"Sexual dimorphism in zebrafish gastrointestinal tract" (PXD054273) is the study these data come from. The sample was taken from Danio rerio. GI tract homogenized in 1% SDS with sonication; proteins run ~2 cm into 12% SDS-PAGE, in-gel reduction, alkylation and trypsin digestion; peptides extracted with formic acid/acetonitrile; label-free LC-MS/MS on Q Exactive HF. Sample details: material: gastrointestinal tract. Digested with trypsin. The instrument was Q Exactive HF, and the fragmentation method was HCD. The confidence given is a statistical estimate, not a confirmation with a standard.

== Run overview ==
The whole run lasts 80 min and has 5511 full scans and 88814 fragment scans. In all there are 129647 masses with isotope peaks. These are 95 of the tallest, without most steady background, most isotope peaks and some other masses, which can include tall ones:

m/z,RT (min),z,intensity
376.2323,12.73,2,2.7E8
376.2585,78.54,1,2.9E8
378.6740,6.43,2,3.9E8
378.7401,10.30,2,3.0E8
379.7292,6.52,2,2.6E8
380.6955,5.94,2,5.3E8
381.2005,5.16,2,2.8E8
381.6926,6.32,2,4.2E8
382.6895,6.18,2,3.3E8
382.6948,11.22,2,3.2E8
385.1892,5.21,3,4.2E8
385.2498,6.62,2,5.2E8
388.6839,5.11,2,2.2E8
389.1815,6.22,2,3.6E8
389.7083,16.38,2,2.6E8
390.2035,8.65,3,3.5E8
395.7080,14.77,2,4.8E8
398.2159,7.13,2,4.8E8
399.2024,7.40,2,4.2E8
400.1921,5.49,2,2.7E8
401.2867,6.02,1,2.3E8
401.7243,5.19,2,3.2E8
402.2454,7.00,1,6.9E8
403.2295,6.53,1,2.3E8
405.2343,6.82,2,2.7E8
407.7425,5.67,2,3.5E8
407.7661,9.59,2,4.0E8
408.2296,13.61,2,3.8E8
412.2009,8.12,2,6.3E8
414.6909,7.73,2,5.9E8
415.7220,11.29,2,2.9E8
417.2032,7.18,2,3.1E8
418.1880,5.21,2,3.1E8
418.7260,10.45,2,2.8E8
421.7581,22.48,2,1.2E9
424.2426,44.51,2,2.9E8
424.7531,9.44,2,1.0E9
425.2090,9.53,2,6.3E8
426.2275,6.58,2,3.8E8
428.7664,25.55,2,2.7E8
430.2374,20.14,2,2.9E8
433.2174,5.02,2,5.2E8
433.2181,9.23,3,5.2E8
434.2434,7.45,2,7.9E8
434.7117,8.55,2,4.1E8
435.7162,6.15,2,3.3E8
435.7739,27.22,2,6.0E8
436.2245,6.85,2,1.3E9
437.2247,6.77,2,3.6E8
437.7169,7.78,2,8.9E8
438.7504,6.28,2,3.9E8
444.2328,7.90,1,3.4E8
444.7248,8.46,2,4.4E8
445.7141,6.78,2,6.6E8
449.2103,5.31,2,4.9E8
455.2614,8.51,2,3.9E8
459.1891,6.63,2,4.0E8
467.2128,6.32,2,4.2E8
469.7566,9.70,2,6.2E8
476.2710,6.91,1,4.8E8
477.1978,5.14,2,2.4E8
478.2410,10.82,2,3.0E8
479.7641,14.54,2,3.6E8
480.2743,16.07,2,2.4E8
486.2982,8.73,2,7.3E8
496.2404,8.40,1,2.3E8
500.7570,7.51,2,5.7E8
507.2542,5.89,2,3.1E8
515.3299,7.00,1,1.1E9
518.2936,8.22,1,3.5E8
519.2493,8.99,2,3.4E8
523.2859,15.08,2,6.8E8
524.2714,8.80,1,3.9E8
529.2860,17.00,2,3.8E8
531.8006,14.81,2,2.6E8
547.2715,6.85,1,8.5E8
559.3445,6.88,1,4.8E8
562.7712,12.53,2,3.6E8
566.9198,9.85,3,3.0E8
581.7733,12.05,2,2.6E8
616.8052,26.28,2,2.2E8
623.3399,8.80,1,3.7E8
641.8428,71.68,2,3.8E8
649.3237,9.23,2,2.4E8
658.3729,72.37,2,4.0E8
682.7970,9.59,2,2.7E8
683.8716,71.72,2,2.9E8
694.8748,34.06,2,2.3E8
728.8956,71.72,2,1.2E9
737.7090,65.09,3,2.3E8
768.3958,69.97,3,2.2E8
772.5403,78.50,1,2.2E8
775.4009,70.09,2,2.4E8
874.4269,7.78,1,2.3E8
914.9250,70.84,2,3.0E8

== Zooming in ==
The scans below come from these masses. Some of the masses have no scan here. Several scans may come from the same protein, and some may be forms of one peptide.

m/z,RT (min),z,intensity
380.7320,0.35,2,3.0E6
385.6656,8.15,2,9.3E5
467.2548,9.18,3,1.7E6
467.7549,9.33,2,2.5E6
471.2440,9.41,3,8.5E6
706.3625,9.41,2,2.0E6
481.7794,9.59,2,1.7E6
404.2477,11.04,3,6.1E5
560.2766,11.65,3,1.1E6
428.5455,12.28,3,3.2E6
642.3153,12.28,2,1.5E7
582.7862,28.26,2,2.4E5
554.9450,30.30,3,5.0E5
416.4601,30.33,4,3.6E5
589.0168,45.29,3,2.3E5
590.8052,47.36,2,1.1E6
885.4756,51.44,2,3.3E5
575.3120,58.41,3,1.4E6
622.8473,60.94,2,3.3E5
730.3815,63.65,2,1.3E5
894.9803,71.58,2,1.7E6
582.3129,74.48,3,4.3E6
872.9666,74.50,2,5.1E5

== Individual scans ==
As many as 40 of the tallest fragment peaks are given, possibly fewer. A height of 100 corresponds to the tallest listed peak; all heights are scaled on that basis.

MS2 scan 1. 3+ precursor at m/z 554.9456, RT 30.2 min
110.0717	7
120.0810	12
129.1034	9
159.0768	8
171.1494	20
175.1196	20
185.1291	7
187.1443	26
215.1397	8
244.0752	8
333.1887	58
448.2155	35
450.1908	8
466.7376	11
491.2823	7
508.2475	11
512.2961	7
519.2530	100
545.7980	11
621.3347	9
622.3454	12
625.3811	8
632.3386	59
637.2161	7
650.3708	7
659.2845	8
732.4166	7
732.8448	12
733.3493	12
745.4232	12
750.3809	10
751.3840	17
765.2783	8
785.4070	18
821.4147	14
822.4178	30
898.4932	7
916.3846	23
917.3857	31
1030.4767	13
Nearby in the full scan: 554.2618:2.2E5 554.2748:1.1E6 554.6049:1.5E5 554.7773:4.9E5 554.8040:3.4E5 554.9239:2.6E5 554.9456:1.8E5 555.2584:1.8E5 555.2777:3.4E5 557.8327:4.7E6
Sequences that fit:
1. VVSC(cam)MEHAVAAVHPR, tentative
Annotated peaks:
y1	175.1196
a2	171.1494
y13++ isotope	733.3493
y13++	732.8448
immonium H	110.0717
y7-NH3	732.4166
y6	650.3708
Looks chimeric with: ASQAEIDAFR, 2+, precursor 554.28. Ions: b2 159.0768, y4 508.2475, y5 621.3347, y6 750.3809, y7 821.4147

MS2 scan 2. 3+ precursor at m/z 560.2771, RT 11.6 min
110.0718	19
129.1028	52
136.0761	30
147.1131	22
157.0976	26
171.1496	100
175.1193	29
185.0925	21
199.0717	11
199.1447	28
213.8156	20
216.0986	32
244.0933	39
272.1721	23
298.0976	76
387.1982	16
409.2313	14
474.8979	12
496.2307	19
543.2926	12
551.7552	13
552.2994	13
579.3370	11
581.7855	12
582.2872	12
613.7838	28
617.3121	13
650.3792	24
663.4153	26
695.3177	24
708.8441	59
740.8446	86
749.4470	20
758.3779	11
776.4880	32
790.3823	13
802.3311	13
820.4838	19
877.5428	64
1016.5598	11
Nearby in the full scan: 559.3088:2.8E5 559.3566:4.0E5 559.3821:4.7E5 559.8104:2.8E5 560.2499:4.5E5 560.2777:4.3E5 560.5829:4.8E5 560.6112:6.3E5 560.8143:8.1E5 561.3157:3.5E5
Sequences that fit:
1. VVSC(cam)M(ox)EHAVAAVHPR, confident
Annotated peaks:
a2	171.1496
y13++	740.8446
y13-CH4SO++	708.8441
y1	175.1193
b2	199.1447
y6	650.3792
y2	272.1721
y7	749.4470
y8	820.4838
immonium H	110.0718
y3	409.2313
y14++	790.3823
y11++	617.3121
y5	579.3370
y14-CH4SO++	758.3779

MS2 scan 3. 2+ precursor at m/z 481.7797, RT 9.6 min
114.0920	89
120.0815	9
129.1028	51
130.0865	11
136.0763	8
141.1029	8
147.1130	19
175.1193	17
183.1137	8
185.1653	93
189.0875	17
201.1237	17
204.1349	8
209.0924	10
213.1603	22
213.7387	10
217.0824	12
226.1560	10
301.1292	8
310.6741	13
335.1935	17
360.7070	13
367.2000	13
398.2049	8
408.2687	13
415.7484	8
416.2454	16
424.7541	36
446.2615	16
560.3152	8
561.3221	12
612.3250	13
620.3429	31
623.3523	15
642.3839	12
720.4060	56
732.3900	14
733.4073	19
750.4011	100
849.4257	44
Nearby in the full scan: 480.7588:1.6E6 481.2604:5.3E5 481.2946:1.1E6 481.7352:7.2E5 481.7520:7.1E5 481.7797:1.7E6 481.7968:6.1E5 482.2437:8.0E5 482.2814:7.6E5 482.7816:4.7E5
Sequences that fit:
1. IVGGTTVTSK, fairly confident
Annotated peaks:
y8	750.4011
a2	185.1653
y1-H2O	129.1028
b2	213.1603
y1	147.1130
y3	335.1935
y4-H2O	416.2454
y8-H2O	732.3900
y1-NH3	130.0865

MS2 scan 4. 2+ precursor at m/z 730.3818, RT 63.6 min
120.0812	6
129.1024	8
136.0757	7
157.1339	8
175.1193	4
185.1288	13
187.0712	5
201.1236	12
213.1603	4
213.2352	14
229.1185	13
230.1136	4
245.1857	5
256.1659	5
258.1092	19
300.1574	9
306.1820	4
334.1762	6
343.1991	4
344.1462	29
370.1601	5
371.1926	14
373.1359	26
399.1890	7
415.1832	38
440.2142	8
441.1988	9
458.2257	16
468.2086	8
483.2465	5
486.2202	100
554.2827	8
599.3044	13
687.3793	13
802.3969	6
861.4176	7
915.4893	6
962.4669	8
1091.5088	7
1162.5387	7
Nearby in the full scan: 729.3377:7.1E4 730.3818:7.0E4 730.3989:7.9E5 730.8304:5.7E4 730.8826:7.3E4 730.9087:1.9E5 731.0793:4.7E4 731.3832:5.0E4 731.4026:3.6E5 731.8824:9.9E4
Sequences that fit:
1. AILAETGLENSWR, fairly confident
Annotated peaks:
b2	185.1288
a2	157.1339
y8	962.4669
y7	861.4176
y10	1162.5387
y9	1091.5088
y1	175.1193

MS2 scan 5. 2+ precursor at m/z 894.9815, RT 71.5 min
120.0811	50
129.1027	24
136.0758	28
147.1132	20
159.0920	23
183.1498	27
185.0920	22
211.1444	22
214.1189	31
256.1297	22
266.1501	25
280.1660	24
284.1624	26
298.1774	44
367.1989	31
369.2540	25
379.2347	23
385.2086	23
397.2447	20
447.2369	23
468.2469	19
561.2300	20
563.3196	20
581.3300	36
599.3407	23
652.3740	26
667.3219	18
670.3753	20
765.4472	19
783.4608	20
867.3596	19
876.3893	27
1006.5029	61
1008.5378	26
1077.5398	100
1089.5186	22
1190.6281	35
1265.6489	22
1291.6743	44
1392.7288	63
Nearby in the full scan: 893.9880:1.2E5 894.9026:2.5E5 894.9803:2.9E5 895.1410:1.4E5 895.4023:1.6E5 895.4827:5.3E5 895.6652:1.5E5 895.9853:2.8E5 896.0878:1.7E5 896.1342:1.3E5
Sequences that fit:
1. LPSVTTIAIPEGYNWK, confident
Annotated peaks:
y9	1077.5398
y12	1392.7288
y8	1006.5029
b3	298.1774
y11	1291.6743
b6-H2O	581.3300
y10	1190.6281
immonium Y	136.0758
a2	183.1498
y7-NH3	876.3893
internal PSV	284.1624
internal PSV-H2O	266.1501
y1-H2O	129.1027
b3-H2O	280.1660
y3	447.2369
b6	599.3407
internal PSVT	385.2086
immonium W	159.0920
b4-H2O	379.2347
b2	211.1444
internal PS	185.0920
internal PEGYN	561.2300
b8	783.4608
y1	147.1132
b4	397.2447
b8-H2O	765.4472
y5	667.3219

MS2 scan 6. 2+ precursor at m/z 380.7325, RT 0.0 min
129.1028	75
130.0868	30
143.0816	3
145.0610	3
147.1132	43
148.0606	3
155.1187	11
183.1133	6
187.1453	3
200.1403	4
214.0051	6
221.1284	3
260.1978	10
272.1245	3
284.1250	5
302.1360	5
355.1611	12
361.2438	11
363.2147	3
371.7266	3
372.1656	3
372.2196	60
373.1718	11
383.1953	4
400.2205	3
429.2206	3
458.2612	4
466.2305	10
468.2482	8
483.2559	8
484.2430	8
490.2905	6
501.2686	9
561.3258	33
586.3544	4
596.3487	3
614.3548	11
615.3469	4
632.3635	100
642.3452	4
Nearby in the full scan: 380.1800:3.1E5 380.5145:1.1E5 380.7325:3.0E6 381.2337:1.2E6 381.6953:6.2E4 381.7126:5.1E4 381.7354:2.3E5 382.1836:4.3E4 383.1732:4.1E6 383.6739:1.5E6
Sequences that fit:
1. KAAETIK, confident
Annotated peaks:
y6	632.3635
y1-H2O	129.1028
precursor-NH3++	372.2196
y1	147.1132
y5	561.3258
y1-NH3	130.0868
internal AAET	373.1718
y3	361.2438
b6	614.3548
y2	260.1978
b5	501.2686
b5-NH3	484.2430
b5-H2O	483.2559
b2-NH3	183.1133
y4	490.2905
internal AET-H2O	284.1250
internal AET	302.1360
a6	586.3544
b4-NH3	383.1953
b2	200.1403
b4	400.2205
internal AAE	272.1245
precursor-H2O++	371.7266
internal AA	143.0816

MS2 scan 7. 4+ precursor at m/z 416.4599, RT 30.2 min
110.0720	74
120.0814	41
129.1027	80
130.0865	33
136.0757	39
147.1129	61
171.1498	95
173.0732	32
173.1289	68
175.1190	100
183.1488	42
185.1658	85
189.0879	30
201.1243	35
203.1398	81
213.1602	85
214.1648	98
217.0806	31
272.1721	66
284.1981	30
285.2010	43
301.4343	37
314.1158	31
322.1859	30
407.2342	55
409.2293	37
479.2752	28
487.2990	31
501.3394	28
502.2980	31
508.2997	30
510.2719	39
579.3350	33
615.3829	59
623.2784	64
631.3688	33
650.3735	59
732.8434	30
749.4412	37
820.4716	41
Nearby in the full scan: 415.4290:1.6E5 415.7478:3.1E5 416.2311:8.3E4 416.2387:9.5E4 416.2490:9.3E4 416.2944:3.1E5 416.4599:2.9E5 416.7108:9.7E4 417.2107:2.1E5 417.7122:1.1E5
Relative to scan 2, this peptide measures about 16.00 Da lighter. The peaks in common include scan 2's y1, y2, y3, y5, y6, y7 and y8. Moved by the same mass, divided by the ion's charge: that scan's y13++ to 732.8434.
Sequences that fit:
1. VVSC(cam)MEHAVAAVHPR, confident
Annotated peaks:
y1	175.1190
a2	171.1498
immonium H	110.0720
y2	272.1721
y6	650.3735
y8	820.4716
y7	749.4412
y3	409.2293
y5	579.3350
y13++	732.8434
y4	508.2997
y9++	479.2752

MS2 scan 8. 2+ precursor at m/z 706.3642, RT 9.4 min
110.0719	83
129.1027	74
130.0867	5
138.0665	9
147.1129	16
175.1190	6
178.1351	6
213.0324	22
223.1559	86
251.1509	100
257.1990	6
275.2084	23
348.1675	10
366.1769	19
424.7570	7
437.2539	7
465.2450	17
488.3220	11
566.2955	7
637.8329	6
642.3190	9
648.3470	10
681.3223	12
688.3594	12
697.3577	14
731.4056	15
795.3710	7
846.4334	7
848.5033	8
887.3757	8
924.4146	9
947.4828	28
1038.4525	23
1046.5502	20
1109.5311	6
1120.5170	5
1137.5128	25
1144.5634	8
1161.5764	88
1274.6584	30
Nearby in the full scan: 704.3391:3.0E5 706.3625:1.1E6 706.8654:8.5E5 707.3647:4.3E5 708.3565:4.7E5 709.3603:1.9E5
Sequences that fit:
1. HLDVTDNENVKK, confident
Annotated peaks:
b2	251.1509
y10	1161.5764
a2	223.1559
immonium H	110.0719
y1-H2O	129.1027
y11	1274.6584
y8	947.4828
b10	1137.5128
y2	275.2084
b9	1038.4525
y9	1046.5502
b3	366.1769
b4	465.2450
y1	147.1129
y6	731.4056
precursor-H2O++	697.3577
b6	681.3223
y4	488.3220
b3-H2O	348.1675
b8	924.4146
b7	795.3710
y7	846.4334
a4	437.2539
b5	566.2955
y2-H2O	257.1990
a10	1109.5311
y11++	637.8329
y1-NH3	130.0867

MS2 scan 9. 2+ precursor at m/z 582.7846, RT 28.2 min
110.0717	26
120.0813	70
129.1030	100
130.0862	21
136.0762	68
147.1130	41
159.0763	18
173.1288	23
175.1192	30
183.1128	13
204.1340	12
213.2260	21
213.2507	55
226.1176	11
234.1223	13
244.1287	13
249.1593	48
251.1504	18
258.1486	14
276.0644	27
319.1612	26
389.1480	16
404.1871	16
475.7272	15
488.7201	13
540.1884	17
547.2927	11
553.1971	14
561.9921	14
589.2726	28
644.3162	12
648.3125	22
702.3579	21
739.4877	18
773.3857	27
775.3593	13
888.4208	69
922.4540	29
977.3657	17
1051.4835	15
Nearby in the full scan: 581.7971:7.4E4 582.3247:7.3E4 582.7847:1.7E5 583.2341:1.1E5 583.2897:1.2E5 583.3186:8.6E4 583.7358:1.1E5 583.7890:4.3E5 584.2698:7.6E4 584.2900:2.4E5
Sequences that fit:
1. LYDALNAGGDR, confident
Annotated peaks:
y9	888.4208
immonium Y	136.0762
a2	249.1593
y1	175.1192
y6	589.2726
y8	773.3857
y7	702.3579
y4	404.1871
y10	1051.4835

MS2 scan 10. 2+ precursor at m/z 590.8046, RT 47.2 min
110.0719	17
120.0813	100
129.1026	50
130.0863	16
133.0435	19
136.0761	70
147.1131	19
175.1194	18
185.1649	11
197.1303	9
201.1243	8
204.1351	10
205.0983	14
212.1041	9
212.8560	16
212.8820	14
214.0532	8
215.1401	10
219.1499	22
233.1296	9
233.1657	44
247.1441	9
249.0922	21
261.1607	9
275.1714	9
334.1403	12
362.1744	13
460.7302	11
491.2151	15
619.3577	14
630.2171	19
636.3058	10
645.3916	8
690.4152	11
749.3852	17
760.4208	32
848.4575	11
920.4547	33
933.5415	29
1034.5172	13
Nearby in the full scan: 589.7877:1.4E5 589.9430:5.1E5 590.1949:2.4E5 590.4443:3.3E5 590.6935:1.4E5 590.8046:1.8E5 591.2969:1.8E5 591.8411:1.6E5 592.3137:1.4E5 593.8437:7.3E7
Sequences that fit:
1. LFC(cam)N(deam)GVTLAGK, confident
Annotated peaks:
immonium F	120.0813
y1-H2O	129.1026
a2	233.1657
y9	920.4547
y8	760.4208
immonium C(cam)	133.0435
y1	147.1131
y1-NH3	130.0863
y9++	460.7302
y2	204.1351
b2	261.1607
y3	275.1714
y7	645.3916

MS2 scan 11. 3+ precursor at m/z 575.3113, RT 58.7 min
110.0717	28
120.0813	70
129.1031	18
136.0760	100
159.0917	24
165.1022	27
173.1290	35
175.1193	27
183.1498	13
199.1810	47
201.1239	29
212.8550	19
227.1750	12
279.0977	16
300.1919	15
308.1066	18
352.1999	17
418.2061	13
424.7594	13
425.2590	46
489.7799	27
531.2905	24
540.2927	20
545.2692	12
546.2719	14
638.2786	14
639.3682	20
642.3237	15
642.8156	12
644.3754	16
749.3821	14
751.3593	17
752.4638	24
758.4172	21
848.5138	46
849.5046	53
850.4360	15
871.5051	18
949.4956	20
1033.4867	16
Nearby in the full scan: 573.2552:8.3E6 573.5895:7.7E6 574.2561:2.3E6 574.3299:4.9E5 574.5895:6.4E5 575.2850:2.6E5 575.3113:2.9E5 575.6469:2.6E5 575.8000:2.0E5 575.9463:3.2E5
Sequences that fit:
1. LITLHLDVTDNENVK, tentative
Annotated peaks:
a2	199.1810
immonium H	110.0717
y1-H2O	129.1031
y9	1033.4867
y11++	642.3237
y13++	749.3821
b2	227.1750
Looks chimeric with: YDLNLLQDR, 2+, precursor 575.30. Ions: y1 175.1193, b2 279.0977, y3 418.2061, y4 531.2905, y5 644.3754, y6 758.4172, y7 871.5051

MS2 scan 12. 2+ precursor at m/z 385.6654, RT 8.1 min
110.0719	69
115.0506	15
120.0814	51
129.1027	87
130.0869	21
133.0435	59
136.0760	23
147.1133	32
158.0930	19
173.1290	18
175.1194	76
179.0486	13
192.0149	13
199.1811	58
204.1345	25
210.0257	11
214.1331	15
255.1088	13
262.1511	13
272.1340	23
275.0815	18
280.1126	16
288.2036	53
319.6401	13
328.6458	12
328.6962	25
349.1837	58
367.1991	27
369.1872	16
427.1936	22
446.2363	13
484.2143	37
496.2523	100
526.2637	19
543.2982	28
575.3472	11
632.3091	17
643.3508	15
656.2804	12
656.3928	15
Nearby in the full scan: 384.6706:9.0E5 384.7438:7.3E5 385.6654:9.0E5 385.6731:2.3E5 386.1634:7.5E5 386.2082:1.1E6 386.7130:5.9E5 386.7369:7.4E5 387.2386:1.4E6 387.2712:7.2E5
Sequences that fit:
1. GGC(cam)FSSR, confident
Annotated peaks:
y4	496.2523
y1	175.1194
immonium C(cam)	133.0435
y3	349.1837
immonium F	120.0814
y1-NH3	158.0930
b3	275.0815
b2	115.0506
y2	262.1511
y5-H2O++	319.6401
y5++	328.6458
y5	656.2804

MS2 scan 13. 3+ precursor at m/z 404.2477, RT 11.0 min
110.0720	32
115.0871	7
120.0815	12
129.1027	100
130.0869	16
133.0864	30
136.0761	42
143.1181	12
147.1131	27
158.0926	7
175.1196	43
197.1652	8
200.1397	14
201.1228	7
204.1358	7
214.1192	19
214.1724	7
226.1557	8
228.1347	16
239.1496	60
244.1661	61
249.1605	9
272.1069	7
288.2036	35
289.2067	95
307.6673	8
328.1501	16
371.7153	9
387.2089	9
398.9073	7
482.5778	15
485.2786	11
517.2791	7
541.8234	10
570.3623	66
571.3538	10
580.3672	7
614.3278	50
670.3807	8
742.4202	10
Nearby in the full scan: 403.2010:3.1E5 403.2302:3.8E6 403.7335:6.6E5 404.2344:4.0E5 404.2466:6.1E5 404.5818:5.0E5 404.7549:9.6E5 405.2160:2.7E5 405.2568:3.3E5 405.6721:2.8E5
Sequences that fit:
1. KINIKPQVDR, confident
Annotated peaks:
y5	614.3278
y1	175.1196
y8++	485.2786
y9++	541.8234
y6	742.4202
y6++	371.7153
y5++	307.6673
b4-H2O++	226.1557
y4	517.2791
y1-NH3	158.0926

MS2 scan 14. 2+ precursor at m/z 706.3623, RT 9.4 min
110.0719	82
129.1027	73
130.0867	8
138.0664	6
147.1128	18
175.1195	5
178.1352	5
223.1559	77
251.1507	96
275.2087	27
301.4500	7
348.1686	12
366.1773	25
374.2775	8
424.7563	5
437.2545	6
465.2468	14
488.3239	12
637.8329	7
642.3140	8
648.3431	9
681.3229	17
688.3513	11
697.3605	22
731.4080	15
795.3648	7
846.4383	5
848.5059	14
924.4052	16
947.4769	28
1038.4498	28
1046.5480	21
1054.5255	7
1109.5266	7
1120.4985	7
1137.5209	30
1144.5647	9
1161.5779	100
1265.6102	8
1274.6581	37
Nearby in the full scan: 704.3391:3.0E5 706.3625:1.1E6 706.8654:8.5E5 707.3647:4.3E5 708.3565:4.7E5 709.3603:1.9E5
The same precursor as scan 8 and at about the same time. The peaks in common include scan 8's y4, y6, y7, y8, y9, y10, y11 and y11++.
Sequences that fit:
1. HLDVTDNENVKK, confident
Annotated peaks:
y10	1161.5779
b2	251.1507
immonium H	110.0719
a2	223.1559
y1-H2O	129.1027
y11	1274.6581
b10	1137.5209
b9	1038.4498
y8	947.4769
y2	275.2087
b3	366.1773
precursor-H2O++	697.3605
y9	1046.5480
y1	147.1128
b6	681.3229
b8	924.4052
y6	731.4080
b4	465.2468
b3-H2O	348.1686
y4	488.3239
b11	1265.6102
y1-NH3	130.0867
y3	374.2775
a10	1109.5266
b7	795.3648
b10-NH3	1120.4985
y11++	637.8329
a4	437.2545
y7	846.4383

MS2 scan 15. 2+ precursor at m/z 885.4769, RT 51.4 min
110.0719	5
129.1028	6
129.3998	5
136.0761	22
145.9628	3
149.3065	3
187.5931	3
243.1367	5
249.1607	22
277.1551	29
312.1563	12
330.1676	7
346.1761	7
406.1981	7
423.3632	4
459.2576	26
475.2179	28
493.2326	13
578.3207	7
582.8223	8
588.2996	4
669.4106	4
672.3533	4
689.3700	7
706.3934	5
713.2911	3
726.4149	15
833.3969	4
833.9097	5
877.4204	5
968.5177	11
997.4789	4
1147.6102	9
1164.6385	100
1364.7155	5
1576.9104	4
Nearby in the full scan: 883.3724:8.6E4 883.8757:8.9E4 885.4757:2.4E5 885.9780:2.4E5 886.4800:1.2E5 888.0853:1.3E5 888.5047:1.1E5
Sequences that fit:
1. YLESIPVNQGPLPSQK, fairly confident
Annotated peaks:
y11	1164.6385
b2	277.1551
b4-H2O	475.2179
y4	459.2576
immonium Y	136.0761
a2	249.1607
y7	726.4149
b4	493.2326
internal LES-H2O	312.1563
y9	968.5177
y11-NH3	1147.6102
y11++	582.8223
internal LES	330.1676
b3	406.1981
y1-H2O	129.1028
internal LE	243.1367
b5-H2O	588.2996

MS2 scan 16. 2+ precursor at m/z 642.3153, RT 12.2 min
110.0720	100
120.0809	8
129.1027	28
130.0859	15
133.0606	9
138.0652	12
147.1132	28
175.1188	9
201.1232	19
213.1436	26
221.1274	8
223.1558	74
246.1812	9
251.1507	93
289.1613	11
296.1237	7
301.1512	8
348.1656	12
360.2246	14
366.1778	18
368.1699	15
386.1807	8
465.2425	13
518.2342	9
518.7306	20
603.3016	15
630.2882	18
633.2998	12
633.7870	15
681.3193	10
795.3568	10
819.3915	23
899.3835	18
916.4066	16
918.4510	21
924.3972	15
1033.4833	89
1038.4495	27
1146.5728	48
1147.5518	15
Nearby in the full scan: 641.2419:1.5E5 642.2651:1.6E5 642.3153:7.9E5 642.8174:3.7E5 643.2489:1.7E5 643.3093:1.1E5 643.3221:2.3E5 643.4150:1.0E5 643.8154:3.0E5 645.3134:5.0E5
Relative to scan 14, this peptide measures about 128.09 Da lighter. Recurring here: that scan's b2, b3, b4, b6, b7, b8, b9 and y1. Moved by the same mass: scan 14's y3 to 246.1812 (y2 here), y4 to 360.2246 (y3 here), y6 to 603.3016 (y5 here), y8 to 819.3915 (y7 here), y9 to 918.4510 (y8 here).
Sequences that fit:
1. HLDVTDNENVK, confident
Annotated peaks:
immonium H	110.0720
b2	251.1507
y9	1033.4833
a2	223.1558
y10	1146.5728
y1	147.1132
y1-H2O	129.1027
b9	1038.4495
y7	819.3915
y8	918.4510
internal VT	201.1232
b3	366.1778
y5	603.3016
y1-NH3	130.0859
b8	924.3972
y3	360.2246
b4	465.2425
precursor-H2O++	633.2998
b3-H2O	348.1656
b7	795.3568
b6	681.3193
y2	246.1812

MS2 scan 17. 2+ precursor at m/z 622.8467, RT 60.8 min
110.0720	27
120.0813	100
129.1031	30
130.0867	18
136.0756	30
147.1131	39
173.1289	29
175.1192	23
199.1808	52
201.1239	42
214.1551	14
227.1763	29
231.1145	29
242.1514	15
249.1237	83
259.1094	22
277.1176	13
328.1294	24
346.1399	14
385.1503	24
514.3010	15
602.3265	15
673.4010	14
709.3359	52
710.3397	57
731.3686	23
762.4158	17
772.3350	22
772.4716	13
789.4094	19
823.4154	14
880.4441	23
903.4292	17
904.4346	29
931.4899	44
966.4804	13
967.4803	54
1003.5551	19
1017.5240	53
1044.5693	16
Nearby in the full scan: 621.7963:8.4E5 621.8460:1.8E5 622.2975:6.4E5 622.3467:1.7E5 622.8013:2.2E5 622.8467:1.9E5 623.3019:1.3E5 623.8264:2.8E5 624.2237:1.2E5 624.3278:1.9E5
Sequences that fit:
1. SLISLEEINAR, confident
Annotated peaks:
y8	931.4899
b2	201.1239
a2	173.1289
y6	731.3686
y1	175.1192
y9	1044.5693
y5	602.3265

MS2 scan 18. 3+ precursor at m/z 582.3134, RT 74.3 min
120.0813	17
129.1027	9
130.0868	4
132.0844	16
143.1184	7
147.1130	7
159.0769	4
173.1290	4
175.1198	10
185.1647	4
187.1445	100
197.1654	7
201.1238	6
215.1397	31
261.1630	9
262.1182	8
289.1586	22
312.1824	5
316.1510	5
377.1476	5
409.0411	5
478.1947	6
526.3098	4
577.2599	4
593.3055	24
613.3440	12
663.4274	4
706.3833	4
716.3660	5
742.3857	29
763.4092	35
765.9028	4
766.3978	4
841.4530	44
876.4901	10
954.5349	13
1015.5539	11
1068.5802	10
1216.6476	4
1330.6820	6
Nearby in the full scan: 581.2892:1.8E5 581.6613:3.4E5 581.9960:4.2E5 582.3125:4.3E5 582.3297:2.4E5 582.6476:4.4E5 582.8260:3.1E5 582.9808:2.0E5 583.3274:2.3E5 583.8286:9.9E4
Sequences that fit:
1. TIVTDFNIVESTLHR, confident
Annotated peaks:
a2	187.1445
y7	841.4530
b2	215.1397
y6	742.3857
immonium F	120.0813
y8	954.5349
y5	613.3440
y9	1068.5802
y1	175.1198
internal FN	262.1182
internal TDFN	478.1947
y11	1330.6820
internal VT	201.1238
internal DFN	377.1476
y12++	716.3660
y2	312.1824
internal VTD	316.1510
y4	526.3098
y13++ isotope	766.3978
internal VT-CO	173.1290
y13++	765.9028

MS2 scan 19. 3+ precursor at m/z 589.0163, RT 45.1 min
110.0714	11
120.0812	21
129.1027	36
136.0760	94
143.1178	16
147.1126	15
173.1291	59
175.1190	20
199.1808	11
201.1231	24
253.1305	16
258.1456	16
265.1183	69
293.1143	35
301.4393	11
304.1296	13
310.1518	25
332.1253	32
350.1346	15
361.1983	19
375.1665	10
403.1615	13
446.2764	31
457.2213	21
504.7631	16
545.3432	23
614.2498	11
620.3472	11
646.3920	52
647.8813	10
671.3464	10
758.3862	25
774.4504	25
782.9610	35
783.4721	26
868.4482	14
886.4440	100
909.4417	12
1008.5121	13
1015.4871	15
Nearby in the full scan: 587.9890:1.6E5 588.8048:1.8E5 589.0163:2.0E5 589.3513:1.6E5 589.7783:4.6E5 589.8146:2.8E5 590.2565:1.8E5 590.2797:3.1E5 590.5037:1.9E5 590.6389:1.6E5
Sequences that fit:
1. SISALIIAKGVKDAHGGK, tentative
Annotated peaks:
a2	173.1291
y1-H2O	129.1027
y16++	782.9610
y16-NH3++	774.4504
b2	201.1231
y1	147.1126
y9	868.4482
immonium H	110.0714

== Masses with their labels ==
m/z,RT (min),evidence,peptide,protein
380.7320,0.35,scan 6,KAAETIK,dhrs9
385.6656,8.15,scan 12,GGC(cam)FSSR,ctnnd1
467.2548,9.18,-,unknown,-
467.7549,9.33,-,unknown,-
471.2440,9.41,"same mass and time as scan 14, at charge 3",HLDVTDNENVKK,dhrs9
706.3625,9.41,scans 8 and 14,HLDVTDNENVKK,dhrs9
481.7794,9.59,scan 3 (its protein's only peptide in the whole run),IVGGTTVTSK,tmprss2 (rests on one peptide)
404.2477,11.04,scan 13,KINIKPQVDR,ahcy
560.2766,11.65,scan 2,VVSC(cam)M(ox)EHAVAAVHPR,dhrs9
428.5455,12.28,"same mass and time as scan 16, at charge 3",HLDVTDNENVK,dhrs9
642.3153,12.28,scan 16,HLDVTDNENVK,dhrs9
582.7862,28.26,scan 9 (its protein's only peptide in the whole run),LYDALNAGGDR,si:ch211-66k16.27 (rests on one peptide)
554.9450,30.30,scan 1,VVSC(cam)MEHAVAAVHPR (uncertain),"dhrs9, if the peptide is right"
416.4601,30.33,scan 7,VVSC(cam)MEHAVAAVHPR,dhrs9
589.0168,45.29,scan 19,SISALIIAKGVKDAHGGK (uncertain),"pfn1, if the peptide is right"
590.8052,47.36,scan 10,LFC(cam)N(deam)GVTLAGK,pfn1
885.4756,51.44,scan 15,YLESIPVNQGPLPSQK,ctnnd1
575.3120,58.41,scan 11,LITLHLDVTDNENVK (uncertain),"dhrs9, if the peptide is right"
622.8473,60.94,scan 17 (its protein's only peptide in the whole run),SLISLEEINAR,tsnax (rests on one peptide)
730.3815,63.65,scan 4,AILAETGLENSWR,agxtb
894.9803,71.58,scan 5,LPSVTTIAIPEGYNWK,agxtb
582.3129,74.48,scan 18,TIVTDFNIVESTLHR,dhrs9
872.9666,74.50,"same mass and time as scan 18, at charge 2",TIVTDFNIVESTLHR,dhrs9

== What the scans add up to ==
- Scans 2, 6, 7, 8, 14, 16 and 18: 5 peptides of Dehydrogenase/reductase SDR family member 9 (dhrs9, Q6PBR3). These scans cover residues 81-98, 211-225 and 265-279 of its 319 residues. Scans 1 and 11 may belong here too.
- Scans 4 and 5: 2 peptides of Alanine--glyoxylate aminotransferase (agxtb, Q6PHK4). These scans cover residues 308-320 and 349-364 of its 423 residues.
- Scans 12 and 15: 2 peptides of Catenin delta-1 isoform X1 (ctnnd1, A0A8M9Q686). These scans cover residues 591-613 of its 950 residues.